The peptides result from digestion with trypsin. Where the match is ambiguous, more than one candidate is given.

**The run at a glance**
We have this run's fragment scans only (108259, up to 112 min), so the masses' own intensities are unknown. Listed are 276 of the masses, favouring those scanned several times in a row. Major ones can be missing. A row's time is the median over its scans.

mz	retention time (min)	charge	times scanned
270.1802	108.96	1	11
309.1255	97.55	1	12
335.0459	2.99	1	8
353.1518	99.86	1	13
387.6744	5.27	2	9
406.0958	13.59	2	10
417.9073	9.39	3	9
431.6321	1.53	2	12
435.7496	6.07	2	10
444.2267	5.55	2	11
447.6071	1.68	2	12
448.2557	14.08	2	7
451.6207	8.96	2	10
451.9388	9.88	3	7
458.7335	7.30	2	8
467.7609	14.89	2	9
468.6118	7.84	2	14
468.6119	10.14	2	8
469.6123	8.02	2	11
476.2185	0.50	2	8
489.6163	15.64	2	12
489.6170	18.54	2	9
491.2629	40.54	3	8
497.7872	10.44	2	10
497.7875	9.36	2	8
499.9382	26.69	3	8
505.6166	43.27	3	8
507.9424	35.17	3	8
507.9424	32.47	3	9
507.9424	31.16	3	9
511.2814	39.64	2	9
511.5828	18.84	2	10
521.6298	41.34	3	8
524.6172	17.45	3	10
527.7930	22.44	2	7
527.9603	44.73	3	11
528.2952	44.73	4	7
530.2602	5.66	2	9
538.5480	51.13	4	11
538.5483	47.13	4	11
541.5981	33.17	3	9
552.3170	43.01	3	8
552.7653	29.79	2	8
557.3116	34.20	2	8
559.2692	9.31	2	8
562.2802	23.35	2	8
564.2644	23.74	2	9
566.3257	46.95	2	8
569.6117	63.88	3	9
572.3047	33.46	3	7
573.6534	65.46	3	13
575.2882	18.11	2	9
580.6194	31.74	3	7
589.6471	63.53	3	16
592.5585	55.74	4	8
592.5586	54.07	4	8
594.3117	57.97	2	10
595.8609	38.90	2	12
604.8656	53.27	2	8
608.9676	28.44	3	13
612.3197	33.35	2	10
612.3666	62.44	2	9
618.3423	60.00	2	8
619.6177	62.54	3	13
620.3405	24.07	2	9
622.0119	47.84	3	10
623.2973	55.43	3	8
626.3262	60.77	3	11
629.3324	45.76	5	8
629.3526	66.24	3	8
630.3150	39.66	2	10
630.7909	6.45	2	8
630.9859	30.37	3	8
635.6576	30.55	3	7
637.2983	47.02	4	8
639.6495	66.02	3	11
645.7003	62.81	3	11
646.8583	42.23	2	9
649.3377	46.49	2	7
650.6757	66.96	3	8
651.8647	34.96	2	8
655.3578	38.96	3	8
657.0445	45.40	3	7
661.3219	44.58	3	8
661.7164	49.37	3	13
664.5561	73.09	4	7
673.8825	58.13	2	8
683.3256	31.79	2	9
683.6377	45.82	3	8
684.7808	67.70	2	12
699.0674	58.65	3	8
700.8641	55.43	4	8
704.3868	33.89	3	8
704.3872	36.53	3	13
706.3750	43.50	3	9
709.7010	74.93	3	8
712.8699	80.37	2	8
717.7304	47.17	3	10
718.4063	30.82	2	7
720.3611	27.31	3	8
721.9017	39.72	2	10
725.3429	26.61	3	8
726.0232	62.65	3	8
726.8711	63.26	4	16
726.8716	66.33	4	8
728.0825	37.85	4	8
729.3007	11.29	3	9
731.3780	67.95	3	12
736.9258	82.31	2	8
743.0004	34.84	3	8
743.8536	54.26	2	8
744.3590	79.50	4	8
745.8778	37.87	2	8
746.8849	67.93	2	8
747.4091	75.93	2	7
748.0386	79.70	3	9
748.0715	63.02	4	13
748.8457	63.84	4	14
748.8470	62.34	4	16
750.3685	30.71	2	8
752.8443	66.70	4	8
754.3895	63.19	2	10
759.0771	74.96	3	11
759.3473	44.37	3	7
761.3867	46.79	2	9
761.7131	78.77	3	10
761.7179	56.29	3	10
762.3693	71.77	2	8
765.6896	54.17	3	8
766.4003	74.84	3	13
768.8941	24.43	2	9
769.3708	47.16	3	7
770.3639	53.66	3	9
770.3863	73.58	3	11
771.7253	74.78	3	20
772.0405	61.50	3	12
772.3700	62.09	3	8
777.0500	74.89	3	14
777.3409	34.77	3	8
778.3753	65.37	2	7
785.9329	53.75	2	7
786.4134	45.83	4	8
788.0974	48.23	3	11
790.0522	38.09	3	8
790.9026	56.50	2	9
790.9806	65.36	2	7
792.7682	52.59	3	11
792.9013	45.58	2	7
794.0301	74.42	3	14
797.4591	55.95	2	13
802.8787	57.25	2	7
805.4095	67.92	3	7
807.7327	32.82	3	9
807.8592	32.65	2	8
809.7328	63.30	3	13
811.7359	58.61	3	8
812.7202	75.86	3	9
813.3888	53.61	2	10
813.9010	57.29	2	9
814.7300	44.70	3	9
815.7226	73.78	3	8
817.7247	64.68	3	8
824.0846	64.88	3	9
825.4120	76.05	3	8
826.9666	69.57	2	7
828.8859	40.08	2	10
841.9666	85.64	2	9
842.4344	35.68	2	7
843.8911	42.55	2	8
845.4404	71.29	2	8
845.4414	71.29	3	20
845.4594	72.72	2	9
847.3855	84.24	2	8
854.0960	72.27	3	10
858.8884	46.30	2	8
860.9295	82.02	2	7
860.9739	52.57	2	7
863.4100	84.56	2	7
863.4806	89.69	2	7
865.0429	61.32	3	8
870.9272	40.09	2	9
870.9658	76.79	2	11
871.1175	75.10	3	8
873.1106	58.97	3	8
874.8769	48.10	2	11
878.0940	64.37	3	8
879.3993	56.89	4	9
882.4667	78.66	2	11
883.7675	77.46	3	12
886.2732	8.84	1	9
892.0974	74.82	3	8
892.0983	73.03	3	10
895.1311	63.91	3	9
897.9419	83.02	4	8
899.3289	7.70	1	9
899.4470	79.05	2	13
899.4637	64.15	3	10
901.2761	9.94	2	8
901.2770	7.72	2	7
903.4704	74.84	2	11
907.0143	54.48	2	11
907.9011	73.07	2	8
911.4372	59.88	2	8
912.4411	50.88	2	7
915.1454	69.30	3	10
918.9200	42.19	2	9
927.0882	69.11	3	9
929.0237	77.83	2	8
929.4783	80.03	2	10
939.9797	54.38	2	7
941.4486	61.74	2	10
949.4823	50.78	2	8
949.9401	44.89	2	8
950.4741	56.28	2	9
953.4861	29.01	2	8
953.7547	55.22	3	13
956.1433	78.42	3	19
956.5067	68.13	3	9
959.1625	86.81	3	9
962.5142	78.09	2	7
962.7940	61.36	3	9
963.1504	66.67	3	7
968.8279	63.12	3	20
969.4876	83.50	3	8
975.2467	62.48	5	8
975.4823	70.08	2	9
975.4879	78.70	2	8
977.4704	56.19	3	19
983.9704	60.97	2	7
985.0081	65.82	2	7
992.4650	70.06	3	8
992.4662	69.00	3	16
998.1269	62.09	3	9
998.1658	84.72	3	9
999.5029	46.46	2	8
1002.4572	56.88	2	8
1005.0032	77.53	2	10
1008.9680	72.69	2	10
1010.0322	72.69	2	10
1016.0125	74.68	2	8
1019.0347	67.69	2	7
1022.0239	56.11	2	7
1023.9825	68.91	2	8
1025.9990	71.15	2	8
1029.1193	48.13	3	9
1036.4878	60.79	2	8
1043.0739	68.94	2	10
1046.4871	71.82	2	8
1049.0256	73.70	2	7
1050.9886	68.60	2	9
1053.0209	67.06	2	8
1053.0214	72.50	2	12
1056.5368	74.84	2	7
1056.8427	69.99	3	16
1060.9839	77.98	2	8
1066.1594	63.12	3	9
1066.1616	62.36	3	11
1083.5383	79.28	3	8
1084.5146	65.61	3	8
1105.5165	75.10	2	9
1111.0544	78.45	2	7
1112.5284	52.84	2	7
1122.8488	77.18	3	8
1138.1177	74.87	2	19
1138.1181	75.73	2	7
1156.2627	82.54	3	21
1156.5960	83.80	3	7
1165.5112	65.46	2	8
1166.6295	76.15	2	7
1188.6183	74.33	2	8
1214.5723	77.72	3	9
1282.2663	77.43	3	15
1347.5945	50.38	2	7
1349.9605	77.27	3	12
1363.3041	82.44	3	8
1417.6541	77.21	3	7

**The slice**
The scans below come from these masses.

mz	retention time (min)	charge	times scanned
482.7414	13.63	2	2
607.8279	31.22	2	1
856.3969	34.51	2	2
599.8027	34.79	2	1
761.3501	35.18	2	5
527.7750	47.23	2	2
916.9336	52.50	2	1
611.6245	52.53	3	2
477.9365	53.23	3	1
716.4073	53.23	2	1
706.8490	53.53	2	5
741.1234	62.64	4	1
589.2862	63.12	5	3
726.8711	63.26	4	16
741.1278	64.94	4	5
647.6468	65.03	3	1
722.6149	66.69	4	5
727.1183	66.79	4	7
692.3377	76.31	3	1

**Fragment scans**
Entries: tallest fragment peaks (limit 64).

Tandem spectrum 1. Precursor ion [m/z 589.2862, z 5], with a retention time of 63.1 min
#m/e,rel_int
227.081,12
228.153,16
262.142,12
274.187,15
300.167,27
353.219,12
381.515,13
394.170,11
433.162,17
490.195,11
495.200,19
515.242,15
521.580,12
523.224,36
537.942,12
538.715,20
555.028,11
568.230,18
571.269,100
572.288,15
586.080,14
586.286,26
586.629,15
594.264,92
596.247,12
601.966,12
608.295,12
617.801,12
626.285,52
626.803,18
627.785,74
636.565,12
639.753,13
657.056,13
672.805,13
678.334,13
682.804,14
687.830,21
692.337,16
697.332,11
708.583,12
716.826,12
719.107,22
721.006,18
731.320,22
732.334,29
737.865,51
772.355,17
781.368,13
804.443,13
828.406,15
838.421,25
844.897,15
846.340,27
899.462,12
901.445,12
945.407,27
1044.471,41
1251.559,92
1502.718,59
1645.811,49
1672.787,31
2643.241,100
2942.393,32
Interpreted peaks: b2 300.167, y4 523.224, y10^2+ 571.269, b5 572.288, y5 594.264, y11-18^2+ 626.285, y18^3+ 697.332, y19^3+ 721.006, y6 731.320, b14-17^2+ 772.355, b15-18^2+ 828.406, y7 846.340, b16^2+ 901.445, y8 945.407, y9 1044.471, y11-18 1251.559, y24 2643.241, precursor 2942.393
Suggested sequence: LWTNGPIADKLQQGLQPVVDHATC[Carbamidomethyl]SR with a potassium ion in place of a proton (+37.956 Da); the site is not settled [40%] / anything else [60%]

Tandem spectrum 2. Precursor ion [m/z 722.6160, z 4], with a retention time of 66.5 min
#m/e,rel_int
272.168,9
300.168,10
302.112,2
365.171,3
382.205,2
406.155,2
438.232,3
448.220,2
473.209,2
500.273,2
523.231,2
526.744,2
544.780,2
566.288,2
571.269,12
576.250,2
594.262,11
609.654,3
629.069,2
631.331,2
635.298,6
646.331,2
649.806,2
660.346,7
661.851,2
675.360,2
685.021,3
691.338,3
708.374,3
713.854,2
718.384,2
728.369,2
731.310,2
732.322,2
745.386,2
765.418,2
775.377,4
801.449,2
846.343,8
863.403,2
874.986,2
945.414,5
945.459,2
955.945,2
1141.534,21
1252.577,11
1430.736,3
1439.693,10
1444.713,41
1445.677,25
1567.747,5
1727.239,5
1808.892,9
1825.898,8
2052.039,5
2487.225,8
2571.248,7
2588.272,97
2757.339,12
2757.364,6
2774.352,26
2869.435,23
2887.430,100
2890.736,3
Interpreted peaks: b2 300.168, y8^2+ 473.209, y4 523.231, y10^2+ 571.269, y5-18 576.250, y5 594.262, y11^2+ 635.298, y17^3+ 646.331, y6 731.310, y14-18^2+ 775.377, y7 846.343, y8 945.414, y10 1141.534, y11-17 1252.577, b13-18 1430.736, y13 1439.693, y14 1567.747, y16 1808.892, y18 2052.039, y23 2487.225, y24-17 2571.248, y24 2588.272, y25-17 2757.339, y25 2774.352, precursor 2887.430
Suggested sequence: LWTN[Ammonia-loss]GPIADKLQQGLQPVVDHATC[Carbamidomethyl]SR [65%] / anything else [35%]

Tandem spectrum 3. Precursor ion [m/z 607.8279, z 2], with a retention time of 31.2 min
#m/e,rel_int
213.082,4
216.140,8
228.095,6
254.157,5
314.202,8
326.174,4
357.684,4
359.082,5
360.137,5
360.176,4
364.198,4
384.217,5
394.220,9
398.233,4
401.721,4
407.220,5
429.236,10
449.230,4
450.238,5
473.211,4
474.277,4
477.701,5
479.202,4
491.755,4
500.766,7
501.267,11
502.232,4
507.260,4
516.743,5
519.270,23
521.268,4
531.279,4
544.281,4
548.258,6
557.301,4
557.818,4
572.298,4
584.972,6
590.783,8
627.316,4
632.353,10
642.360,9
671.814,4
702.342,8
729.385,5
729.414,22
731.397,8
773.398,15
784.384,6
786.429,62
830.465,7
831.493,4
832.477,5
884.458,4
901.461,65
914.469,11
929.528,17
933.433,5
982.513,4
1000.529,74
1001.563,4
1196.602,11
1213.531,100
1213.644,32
Interpreted peaks: b3 314.202, b4 429.236, y10-18^2+ 491.755, y10^2+ 500.766, y5-18 501.267, y5 519.270, y11^2+ 557.301, y6 632.353, y7 729.414, y8 786.429, y9 901.461, y10-18 982.513, y10 1000.529
Suggested sequence: TIVDGPISGEVK [99%]

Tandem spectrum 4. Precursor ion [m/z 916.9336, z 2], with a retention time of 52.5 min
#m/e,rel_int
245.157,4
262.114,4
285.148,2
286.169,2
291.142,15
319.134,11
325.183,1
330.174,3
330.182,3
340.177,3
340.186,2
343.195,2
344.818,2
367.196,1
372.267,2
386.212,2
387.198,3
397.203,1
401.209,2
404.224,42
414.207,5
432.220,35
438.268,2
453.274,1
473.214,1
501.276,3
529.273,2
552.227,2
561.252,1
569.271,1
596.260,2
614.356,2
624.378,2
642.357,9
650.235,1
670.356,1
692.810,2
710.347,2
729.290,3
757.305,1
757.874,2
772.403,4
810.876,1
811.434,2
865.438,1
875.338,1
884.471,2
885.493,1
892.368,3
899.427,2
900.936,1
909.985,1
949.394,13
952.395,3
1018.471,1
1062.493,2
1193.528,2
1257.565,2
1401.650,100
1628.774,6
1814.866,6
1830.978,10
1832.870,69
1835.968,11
Interpreted peaks: b3 262.114, a4 291.142, b4 319.134, int GGIP 325.183, int PIE 340.186, a5 404.224, b5-18 414.207, b5 432.220, a6 501.276, b6 529.273, y5 569.271, y10^2+ 596.260, b7 642.357, y12-17^2+ 692.810, y13^2+ 757.874, y7-17 875.338, b9 884.471, y7 892.368, y8 949.394, y9 1062.493, y12 1401.650, y15 1628.774, precursor 1832.870
Suggested sequence: GFGGIPIEIGYC[Carbamidomethyl]NGHNK [99%]

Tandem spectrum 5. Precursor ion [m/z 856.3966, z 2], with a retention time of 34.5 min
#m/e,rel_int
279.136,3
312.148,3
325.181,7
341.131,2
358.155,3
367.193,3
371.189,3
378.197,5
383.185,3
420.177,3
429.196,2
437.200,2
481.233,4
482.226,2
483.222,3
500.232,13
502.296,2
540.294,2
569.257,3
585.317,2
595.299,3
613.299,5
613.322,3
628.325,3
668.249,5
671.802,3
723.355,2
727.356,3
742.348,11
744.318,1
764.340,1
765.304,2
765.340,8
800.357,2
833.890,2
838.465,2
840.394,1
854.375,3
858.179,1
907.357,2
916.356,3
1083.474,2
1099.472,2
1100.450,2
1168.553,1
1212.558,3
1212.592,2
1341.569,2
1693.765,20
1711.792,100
Interpreted peaks: y3 367.193, b4 371.189, y8-17^2+ 420.177, y4 481.233, b5-18 482.226, b5 500.232, a6 585.317, b6-18 595.299, b6 613.322, b7 727.356, y7 742.348, y14^2+ 764.340, y10 1099.472, y11 1212.558, precursor 1711.792
Suggested sequence: IAADEINENGGFNGYK [99%]

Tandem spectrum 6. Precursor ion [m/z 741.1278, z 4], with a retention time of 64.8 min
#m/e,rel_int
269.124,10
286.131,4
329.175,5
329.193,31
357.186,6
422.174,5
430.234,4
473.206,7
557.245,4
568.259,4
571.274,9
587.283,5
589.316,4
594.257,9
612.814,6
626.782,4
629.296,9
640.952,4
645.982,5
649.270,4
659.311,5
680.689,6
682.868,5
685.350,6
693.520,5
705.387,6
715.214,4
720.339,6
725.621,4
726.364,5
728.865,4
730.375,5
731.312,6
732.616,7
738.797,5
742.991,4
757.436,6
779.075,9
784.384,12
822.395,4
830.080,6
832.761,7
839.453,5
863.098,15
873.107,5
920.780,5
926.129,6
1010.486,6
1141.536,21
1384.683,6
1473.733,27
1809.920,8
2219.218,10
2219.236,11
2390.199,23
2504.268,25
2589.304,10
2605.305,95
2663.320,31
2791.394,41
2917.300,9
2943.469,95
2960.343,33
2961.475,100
Interpreted peaks: int NGP 269.124, a2 329.193, b2 357.186, y3 422.174, a3 430.234, y8^2+ 473.206, y10^2+ 571.274, y5 594.257, y11-17^2+ 626.782, b5 629.296, y13^2+ 720.339, b6 726.364, y6 731.312, y14^2+ 784.384, b7-17 822.395, b7 839.453, y10 1141.536, y22 2390.199, y23 2504.268, y24 2605.305, y25 2791.394, precursor 2961.475
Suggested sequence: [Carbamidomethyl]-LWTNGPIADKLQQGLQPVVDHATC[Carbamidomethyl]SR [85%] / anything else [15%]

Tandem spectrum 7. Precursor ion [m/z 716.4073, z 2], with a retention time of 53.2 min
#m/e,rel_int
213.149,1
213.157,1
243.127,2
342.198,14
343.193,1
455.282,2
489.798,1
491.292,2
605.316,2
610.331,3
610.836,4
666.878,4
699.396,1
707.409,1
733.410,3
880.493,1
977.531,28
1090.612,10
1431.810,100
Interpreted peaks: b2 213.157, b3 342.198, b4 455.282, y5 605.316, y10^2+ 610.331, y10^2+ 13C 610.836, y11^2+ 666.878, b6 699.396, y6 733.410, y8 977.531, y9 1090.612, precursor 1431.810
Suggested sequence: VLELPFKDTITR [99%]

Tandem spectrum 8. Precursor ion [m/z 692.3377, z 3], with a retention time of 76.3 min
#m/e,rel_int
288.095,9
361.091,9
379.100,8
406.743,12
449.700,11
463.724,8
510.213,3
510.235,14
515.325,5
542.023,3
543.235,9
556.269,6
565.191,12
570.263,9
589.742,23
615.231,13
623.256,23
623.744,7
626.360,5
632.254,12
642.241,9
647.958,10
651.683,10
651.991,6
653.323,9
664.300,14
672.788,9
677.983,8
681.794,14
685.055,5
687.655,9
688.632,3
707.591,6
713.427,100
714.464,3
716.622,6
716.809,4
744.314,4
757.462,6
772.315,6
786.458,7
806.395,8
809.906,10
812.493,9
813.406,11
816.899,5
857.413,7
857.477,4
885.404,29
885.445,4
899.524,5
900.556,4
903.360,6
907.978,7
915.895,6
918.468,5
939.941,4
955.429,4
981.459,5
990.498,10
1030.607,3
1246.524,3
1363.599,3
Interpreted peaks: y7^2+ 406.743, y4 515.325, b5 570.263, b11-18^2+ 623.256, b11^2+ 632.254, b12-18^2+ 672.788, b12^2+ 681.794, y6 713.427, b7 772.315, y14^2+ 809.906, y7 812.493, a8 857.413, b8 885.404, y8 899.524
Suggested sequence: DFHGISDIC[Carbamidomethyl]MSVPTLLNR [90%]

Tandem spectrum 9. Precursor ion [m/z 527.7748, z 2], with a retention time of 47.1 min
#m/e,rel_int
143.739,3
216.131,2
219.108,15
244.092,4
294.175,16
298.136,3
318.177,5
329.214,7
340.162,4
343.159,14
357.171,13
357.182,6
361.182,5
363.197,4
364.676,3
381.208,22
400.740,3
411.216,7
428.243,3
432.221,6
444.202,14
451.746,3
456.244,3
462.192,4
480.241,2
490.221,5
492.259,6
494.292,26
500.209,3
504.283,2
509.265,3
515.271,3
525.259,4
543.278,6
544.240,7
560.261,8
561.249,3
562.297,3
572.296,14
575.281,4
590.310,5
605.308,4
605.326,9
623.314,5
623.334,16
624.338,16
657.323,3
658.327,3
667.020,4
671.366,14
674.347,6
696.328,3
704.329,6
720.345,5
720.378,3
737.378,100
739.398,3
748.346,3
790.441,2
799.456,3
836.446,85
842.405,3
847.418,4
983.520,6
Interpreted peaks: int SK 216.131, b2 219.108, int NE 244.092, y2 294.175, b3 318.177, int ISK 329.214, int VNE 343.159, int NEI 357.171, int FVN 361.182, y3-18 363.197, y3 381.208, b4 432.221, int VNEI 456.244, y8^2+ 492.259, y4 494.292, b5-17 544.240, y5-18 605.326, y5 623.334, b6-17 657.323, b6 674.347, y6-17 720.345, y6 737.378, y7 836.446, y8 983.520
Suggested sequence: AFVNEISKF [99%]

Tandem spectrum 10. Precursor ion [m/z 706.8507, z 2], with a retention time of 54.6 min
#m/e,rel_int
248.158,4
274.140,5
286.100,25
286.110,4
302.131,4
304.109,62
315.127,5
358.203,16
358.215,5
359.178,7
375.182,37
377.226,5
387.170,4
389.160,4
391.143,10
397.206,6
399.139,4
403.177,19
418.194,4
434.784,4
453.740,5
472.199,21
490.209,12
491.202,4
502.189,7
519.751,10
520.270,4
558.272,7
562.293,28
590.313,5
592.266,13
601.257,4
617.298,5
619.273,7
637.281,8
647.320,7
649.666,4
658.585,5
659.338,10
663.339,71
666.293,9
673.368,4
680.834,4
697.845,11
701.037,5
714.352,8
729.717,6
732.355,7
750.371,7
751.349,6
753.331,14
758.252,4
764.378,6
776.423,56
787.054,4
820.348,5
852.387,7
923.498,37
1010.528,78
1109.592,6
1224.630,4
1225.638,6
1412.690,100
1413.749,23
Interpreted peaks: y2 248.158, b3-18 286.100, int SDV 302.131, b3 304.109, y3-18 358.203, a4 375.182, b4 403.177, y7-17^2+ 453.740, b5-18 472.199, b5 490.209, y4 562.293, b6-18 619.273, b6 637.281, y11-18^2+ 647.320, y5 663.339, precursor-18^2+ 697.845, b7-18 732.355, b7 750.371, y6 776.423, y7 923.498, y8 1010.528, y9 1109.592, y10 1224.630, y10 13C 1225.638, precursor 1412.690
Suggested sequence: TSDVSFLTWQTK [99%]

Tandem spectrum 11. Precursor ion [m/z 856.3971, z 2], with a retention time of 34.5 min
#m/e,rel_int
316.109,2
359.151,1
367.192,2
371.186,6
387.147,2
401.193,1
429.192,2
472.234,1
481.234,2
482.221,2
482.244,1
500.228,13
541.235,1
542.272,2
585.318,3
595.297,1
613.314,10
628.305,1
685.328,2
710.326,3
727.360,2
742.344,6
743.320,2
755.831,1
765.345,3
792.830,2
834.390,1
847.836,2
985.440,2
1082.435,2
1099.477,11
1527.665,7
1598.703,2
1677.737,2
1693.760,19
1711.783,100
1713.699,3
Same precursor as scan 5 and at about the same time. The peaks in common include that scan's b4, b5, b6, b7, y3, y4, y7 and y10.
Interpreted peaks: int ADE 316.109, y3 367.192, b4 371.186, int AADE 387.147, int ADEI 429.192, a5 472.234, y4 481.234, b5-18 482.221, b5 500.228, y10-18^2+ 541.235, a6 585.318, b6-18 595.297, b6 613.314, y5 628.305, y6 685.328, b7-17 710.326, b7 727.360, y7 742.344, y14-17^2+ 755.831, y9 985.440, y10-17 1082.435, y10 1099.477, y14 1527.665, y15 1598.703, precursor 1711.783
Suggested sequence: IAADEINENGGFNGYK [99%]

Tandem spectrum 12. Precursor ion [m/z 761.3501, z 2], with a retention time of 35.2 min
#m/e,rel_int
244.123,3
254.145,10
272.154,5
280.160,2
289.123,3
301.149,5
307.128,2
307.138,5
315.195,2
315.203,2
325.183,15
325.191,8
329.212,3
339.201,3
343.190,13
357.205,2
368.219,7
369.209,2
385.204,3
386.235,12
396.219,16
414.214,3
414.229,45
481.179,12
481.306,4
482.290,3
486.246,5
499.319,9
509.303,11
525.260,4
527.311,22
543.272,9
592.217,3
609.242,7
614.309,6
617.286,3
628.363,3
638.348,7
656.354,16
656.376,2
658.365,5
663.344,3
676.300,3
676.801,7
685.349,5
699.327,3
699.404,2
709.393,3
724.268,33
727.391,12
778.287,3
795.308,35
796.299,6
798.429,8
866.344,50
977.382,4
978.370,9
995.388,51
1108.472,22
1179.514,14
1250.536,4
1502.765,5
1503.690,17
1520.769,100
Interpreted peaks: -
Suggested sequence: unassigned

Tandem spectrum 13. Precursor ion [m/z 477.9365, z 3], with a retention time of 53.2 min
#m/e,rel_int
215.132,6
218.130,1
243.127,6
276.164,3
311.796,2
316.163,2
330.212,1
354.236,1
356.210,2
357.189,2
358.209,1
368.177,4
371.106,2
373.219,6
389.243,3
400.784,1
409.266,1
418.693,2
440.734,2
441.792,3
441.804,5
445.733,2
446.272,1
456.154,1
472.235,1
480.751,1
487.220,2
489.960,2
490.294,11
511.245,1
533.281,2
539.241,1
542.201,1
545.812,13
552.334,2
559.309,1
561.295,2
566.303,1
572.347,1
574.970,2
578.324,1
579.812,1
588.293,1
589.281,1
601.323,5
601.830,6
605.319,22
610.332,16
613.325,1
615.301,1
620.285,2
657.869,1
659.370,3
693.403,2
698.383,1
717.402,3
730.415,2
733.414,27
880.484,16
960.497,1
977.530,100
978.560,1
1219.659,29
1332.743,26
The same neutral mass as scan 7, at another charge and at about the same time. The peaks in common include scan 7's y5, y6, y8 and y10^2+.
Interpreted peaks: y2 276.164, y6-18^2+ 358.209, int PFK 373.219, y3 389.243, y4 490.294, y9^2+ 545.812, b5 552.334, y5-17 588.293, y10-18^2+ 601.323, y5 605.319, y10^2+ 610.332, y11-18^2+ 657.869, y6 733.414, y7 880.484, y8 977.530, y10 1219.659, y11 1332.743
Suggested sequence: VLELPFKDTITR [90%]

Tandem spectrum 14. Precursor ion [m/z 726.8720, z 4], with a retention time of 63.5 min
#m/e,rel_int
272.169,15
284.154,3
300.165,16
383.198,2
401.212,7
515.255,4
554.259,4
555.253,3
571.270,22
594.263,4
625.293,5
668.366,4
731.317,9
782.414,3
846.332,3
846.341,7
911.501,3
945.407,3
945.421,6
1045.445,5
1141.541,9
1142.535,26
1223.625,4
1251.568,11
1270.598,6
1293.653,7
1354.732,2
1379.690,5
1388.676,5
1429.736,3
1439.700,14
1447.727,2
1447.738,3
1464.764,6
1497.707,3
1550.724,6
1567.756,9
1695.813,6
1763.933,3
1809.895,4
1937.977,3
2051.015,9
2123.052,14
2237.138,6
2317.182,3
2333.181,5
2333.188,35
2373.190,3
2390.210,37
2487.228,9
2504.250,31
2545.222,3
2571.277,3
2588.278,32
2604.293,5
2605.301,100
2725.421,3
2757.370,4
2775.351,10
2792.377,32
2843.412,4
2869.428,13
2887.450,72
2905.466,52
Against scan 6, the neutral mass is about 57.02 Da lighter. Recurring here: that scan's y5, y6, y10, y10^2+, y22, y23 and y24. Shifted by that mass: that scan's b2 to 300.165, b7 to 782.414.
Interpreted peaks: b2 300.165, b3 401.212, b4 515.255, b5-17 555.253, y10^2+ 571.270, y5 594.263, y6 731.317, b7 782.414, y7 846.341, y8 945.421, y10 1141.541, y13 1439.700, y14-17 1550.724, y14 1567.756, y15 1695.813, b16 1763.933, y19 2123.052, y21 2333.188, y22-17 2373.190, y22 2390.210, y23-17 2487.228, y23 2504.250, y24-17 2588.278, y24 2605.301
Suggested sequence: LWTNGPIADKLQQGLQPVVDHATC[Carbamidomethyl]SR [99%]

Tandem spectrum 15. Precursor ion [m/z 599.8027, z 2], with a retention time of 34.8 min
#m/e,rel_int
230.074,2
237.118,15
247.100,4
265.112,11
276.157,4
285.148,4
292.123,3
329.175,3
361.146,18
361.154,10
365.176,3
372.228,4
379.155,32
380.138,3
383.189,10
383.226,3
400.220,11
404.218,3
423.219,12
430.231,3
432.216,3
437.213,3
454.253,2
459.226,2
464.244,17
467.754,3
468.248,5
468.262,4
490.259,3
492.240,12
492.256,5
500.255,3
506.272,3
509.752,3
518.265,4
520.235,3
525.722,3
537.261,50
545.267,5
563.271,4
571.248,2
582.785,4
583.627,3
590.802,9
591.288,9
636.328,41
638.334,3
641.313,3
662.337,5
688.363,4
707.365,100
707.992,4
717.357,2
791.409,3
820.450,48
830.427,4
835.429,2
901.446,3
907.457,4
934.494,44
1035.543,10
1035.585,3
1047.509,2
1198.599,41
Interpreted peaks: a2 237.118, b2 265.112, y2 276.157, b3-18 361.154, b3 379.155, y3 423.219, int AVNF 432.216, a4 464.244, y8^2+ 467.754, b4 492.240, y9-17^2+ 509.752, y9^2+ 518.265, y4-17 520.235, y4 537.261, b5-18 545.267, b5 563.271, precursor-18^2+ 590.802, precursor-17^2+ 591.288, y5 636.328, b6 662.337, y6 707.365, y7 820.450, y8 934.494, y9 1035.543, precursor 1198.599
Suggested sequence: YTNLAVNFEK [99%]

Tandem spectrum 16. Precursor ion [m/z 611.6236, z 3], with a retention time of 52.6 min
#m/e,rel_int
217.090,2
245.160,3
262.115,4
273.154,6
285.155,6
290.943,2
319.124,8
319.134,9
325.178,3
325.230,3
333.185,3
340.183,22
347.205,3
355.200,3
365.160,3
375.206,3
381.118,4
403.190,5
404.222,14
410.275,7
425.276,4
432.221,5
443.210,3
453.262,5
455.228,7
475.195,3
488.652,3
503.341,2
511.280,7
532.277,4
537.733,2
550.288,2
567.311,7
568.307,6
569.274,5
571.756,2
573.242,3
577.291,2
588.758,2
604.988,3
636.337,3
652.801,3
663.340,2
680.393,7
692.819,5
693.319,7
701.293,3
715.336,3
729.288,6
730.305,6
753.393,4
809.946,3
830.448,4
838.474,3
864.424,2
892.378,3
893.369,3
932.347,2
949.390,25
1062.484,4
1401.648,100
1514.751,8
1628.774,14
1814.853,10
The same neutral mass as scan 4, at another charge and at about the same time. Recurring here: that scan's b4, b5, y5, y7, y8, y9, y12 and y15.
Interpreted peaks: b3 262.115, b4 319.134, int PIE 340.183, y6^2+ 365.160, int GYC[Carbamidomethyl] 381.118, b5 432.221, y4 455.228, y8^2+ 475.195, y5 569.274, y11^2+ 652.801, y12-17^2+ 692.819, y12-17^2+ 13C 693.319, b8-18 753.393, y7 892.378, y8-17 932.347, y8 949.390, y9 1062.484, y12 1401.648, y13 1514.751, y15 1628.774
Suggested sequence: GFGGIPIEIGYC[Carbamidomethyl]NGHNK [99%]

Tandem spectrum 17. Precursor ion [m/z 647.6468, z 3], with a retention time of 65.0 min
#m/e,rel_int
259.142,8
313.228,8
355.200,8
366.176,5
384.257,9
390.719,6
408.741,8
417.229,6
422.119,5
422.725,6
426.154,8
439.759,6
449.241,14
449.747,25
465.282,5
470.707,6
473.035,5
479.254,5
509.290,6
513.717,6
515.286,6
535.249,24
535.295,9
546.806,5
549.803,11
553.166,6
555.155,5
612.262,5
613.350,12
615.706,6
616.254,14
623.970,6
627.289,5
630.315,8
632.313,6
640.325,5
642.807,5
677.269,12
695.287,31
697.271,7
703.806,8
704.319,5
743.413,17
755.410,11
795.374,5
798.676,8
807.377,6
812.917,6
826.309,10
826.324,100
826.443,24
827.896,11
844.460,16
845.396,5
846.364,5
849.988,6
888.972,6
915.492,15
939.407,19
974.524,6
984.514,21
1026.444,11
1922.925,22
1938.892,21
Interpreted peaks: b3 313.228, b4 384.257, b9-18^2+ 449.241, b9-17^2+ 449.747, y8^2+ 513.717, y4 535.249, b11-17^2+ 549.803, y5-18 677.269, y5 695.287, b7 743.413, y6 826.324, b8-18 826.443, b8 844.460, b9 915.492, y7 939.407, b10-18 984.514, y8 1026.444
Suggested sequence: KLAAMDLTASIMC[Carbamidomethyl]MEQK [99%]

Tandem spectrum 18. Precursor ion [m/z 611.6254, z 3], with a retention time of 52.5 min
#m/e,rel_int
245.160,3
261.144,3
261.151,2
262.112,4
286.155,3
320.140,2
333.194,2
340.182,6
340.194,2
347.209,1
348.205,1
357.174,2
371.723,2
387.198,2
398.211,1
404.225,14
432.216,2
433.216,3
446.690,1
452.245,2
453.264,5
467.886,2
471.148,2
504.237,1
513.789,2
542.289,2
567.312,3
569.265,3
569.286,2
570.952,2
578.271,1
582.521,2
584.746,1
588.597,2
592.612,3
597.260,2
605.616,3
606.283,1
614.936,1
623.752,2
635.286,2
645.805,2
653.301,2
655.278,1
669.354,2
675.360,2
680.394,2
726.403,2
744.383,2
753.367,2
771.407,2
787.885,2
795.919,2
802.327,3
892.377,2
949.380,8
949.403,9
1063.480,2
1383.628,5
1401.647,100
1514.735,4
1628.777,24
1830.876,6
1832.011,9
Same neutral mass as scan 4, at another charge and at about the same time. Recurring here: scan 4's b5, y7, y8, y12 and y15.
Interpreted peaks: y2 261.151, y3 398.211, a5 404.225, b5 432.216, y7^2+ 446.690, y5 569.286, precursor-18^3+ 605.616, b8 771.407, y7 892.377, y8 949.403, y12-18 1383.628, y12 1401.647, y13 1514.735, y15 1628.777
Suggested sequence: GFGGIPIEIGYC[Carbamidomethyl]NGHNK [99%]

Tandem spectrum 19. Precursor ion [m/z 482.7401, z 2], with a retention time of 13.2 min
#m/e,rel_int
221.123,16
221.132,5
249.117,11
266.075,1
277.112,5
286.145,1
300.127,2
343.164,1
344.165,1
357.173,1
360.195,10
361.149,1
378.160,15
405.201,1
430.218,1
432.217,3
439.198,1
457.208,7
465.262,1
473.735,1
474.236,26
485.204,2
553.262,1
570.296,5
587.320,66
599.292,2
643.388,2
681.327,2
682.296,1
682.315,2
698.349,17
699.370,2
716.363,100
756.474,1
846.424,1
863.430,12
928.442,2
Interpreted peaks: a2 221.123, y2-17 286.145, int NGQ 300.127, int ELN 357.173, y3 360.195, b3 378.160, y7^2+ 432.217, y4-17 457.208, precursor-18^2+ 473.735, y4 474.236, y5-17 570.296, y5 587.320, y6-18 698.349, y6 716.363, y7 863.430
Suggested sequence: TFELNGQR [99%]

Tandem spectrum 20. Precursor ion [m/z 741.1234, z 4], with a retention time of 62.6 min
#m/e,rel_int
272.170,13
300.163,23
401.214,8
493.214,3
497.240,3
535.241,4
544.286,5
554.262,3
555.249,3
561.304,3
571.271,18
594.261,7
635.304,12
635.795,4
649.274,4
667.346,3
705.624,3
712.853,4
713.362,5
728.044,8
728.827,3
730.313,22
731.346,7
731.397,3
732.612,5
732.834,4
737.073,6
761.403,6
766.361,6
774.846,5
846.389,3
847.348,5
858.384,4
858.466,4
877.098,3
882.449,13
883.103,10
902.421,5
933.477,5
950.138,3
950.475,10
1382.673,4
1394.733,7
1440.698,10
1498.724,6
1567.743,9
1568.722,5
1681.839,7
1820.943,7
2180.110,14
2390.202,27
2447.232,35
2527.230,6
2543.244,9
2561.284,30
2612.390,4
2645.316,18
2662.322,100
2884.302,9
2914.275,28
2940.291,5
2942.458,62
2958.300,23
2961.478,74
Interpreted peaks: a2 272.170, b3 401.214, b4-18 497.240, b5-18 554.262, b5-17 555.249, y10^2+ 571.271, y5 594.261, y11^2+ 635.304, y25^4+ 712.853, y25^3+ 950.138, b9-18 950.475, y12 1382.673, b12 1394.733, y14 1567.743, b16 1820.943, y21 2390.202, y22 2447.232, y23-18 2543.244, y23 2561.284, y24-17 2645.316, y24 2662.322, precursor 2961.478
Suggested sequence: LWTNGPIADK[Carbamidomethyl]LQQGLQPVVDHATC[Carbamidomethyl]SR [20%] / LWTNGPIAD[Carbamidomethyl]KLQQGLQPVVDHATC[Carbamidomethyl]SR [15%] / anything else [65%]
Same sequence; the site is what is uncertain.

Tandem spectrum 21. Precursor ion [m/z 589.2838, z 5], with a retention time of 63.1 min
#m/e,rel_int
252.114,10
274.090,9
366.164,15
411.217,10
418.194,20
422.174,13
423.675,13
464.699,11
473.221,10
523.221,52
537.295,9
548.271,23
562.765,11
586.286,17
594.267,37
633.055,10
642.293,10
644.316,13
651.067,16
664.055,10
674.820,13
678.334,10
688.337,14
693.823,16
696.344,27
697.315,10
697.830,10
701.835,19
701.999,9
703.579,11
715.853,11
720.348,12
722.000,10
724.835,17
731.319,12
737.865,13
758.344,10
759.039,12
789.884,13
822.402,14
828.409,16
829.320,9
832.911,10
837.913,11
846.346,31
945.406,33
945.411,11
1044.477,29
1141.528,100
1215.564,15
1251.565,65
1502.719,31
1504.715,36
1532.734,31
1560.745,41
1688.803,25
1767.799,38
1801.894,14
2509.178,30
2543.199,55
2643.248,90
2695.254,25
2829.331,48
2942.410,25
Relative to scan 6, this peptide measures about 19.10 Da lighter. Recurring here: that scan's y3, y5, y6, y10 and y13^2+.
Interpreted peaks: y6^2+ 366.164, y3 422.174, y7^2+ 423.675, y8-17^2+ 464.699, y8^2+ 473.221, y4 523.221, y10-17^2+ 562.765, y5 594.267, b12^2+ 688.337, y18^3+ 697.315, y13^2+ 720.348, y6 731.319, b15-18^2+ 828.409, y7-17 829.320, y7 846.346, y8 945.411, y9 1044.477, y10 1141.528, y11-18 1251.565, a14 1532.734, b14 1560.745, b16 1801.894, y24 2643.248, y25 2829.331, precursor 2942.410
Suggested sequence: LWTNGPIADKLQQGLQPVVDHATC[Carbamidomethyl]SR with a calcium ion in place of two protons (+37.947 Da); the site is not settled [90%]

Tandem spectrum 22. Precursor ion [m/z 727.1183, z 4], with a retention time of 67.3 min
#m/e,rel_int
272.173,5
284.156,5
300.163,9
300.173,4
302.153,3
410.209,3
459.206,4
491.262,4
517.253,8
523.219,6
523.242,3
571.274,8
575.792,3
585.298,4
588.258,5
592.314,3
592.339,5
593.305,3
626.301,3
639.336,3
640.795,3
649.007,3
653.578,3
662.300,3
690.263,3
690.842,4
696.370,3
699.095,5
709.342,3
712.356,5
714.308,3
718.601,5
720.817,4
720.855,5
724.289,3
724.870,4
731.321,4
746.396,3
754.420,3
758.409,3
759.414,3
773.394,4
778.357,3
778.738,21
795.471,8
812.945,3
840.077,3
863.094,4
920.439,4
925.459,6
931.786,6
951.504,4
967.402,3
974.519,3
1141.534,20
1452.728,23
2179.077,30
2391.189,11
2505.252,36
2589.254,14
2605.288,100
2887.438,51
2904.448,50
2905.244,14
Interpreted peaks: a2 272.173, b2 300.173, y4 523.219, y10^2+ 571.274, y6-17 714.308, y13^2+ 720.855, b13-17^2+ 724.870, y6 731.321, y20^3+ 746.396, y21^3+ 778.738, y10 1141.534, y22 2391.189, y23 2505.252, y24-17 2589.254
Suggested sequence: LWTNGPIADKLQQGLQ[Deamidated]PVVDHATC[Carbamidomethyl]SR [35%] / LWTNGPIADKLQQGLQPVVDHATC[Carbamidomethyl]SR at M+1 [25%] / LWTN[Deamidated]GPIADKLQQGLQPVVDHATC[Carbamidomethyl]SR [15%] / anything else [25%]

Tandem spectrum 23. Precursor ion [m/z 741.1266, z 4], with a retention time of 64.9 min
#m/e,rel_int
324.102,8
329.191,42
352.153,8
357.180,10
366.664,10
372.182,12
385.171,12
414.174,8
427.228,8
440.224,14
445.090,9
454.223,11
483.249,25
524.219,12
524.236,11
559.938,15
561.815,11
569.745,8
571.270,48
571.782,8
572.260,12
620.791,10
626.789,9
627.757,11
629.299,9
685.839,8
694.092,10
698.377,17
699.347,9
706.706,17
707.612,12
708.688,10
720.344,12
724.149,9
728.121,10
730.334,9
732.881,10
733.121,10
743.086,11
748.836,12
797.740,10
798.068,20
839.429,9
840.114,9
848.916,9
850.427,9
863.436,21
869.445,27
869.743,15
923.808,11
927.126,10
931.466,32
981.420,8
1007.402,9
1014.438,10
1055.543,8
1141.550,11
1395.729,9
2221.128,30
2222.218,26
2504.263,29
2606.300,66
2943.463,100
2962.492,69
Interpreted peaks: a2 329.191, b3-18 440.224, y10^2+ 571.270, y11-17^2+ 626.789, b5 629.299, y13^2+ 720.344, b7 839.429, y10 1141.550, y23 2504.263
Suggested sequence: [Carbamidomethyl]-LWTNGPIADKLQQGLQPVVDHATC[Carbamidomethyl]SR [35%] / anything else [65%]

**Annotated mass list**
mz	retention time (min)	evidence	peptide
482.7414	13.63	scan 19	TFELNGQR
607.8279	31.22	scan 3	TIVDGPISGEVK
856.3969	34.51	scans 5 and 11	IAADEINENGGFNGYK
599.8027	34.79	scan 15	YTNLAVNFEK
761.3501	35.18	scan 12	no label
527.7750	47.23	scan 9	AFVNEISKF
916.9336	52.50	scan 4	GFGGIPIEIGYC[Carbamidomethyl]NGHNK
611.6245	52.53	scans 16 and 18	GFGGIPIEIGYC[Carbamidomethyl]NGHNK
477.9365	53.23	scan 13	VLELPFKDTITR
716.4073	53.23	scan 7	VLELPFKDTITR
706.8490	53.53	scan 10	TSDVSFLTWQTK
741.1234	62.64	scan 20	LWTNGPIADK[Carbamidomethyl]LQQGLQPVVDHATC[Carbamidomethyl]SR (only a guess)
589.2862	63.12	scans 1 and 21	LWTNGPIADKLQQGLQPVVDHATC[Carbamidomethyl]SR with a calcium ion in place of two protons (+37.947 Da); the site is not settled
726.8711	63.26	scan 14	LWTNGPIADKLQQGLQPVVDHATC[Carbamidomethyl]SR
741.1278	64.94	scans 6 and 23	[Carbamidomethyl]-LWTNGPIADKLQQGLQPVVDHATC[Carbamidomethyl]SR
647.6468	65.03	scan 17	KLAAMDLTASIMC[Carbamidomethyl]MEQK
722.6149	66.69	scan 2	LWTN[Ammonia-loss]GPIADKLQQGLQPVVDHATC[Carbamidomethyl]SR (uncertain)
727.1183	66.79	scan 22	LWTNGPIADKLQQGLQ[Deamidated]PVVDHATC[Carbamidomethyl]SR (only a guess)
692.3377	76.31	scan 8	DFHGISDIC[Carbamidomethyl]MSVPTLLNR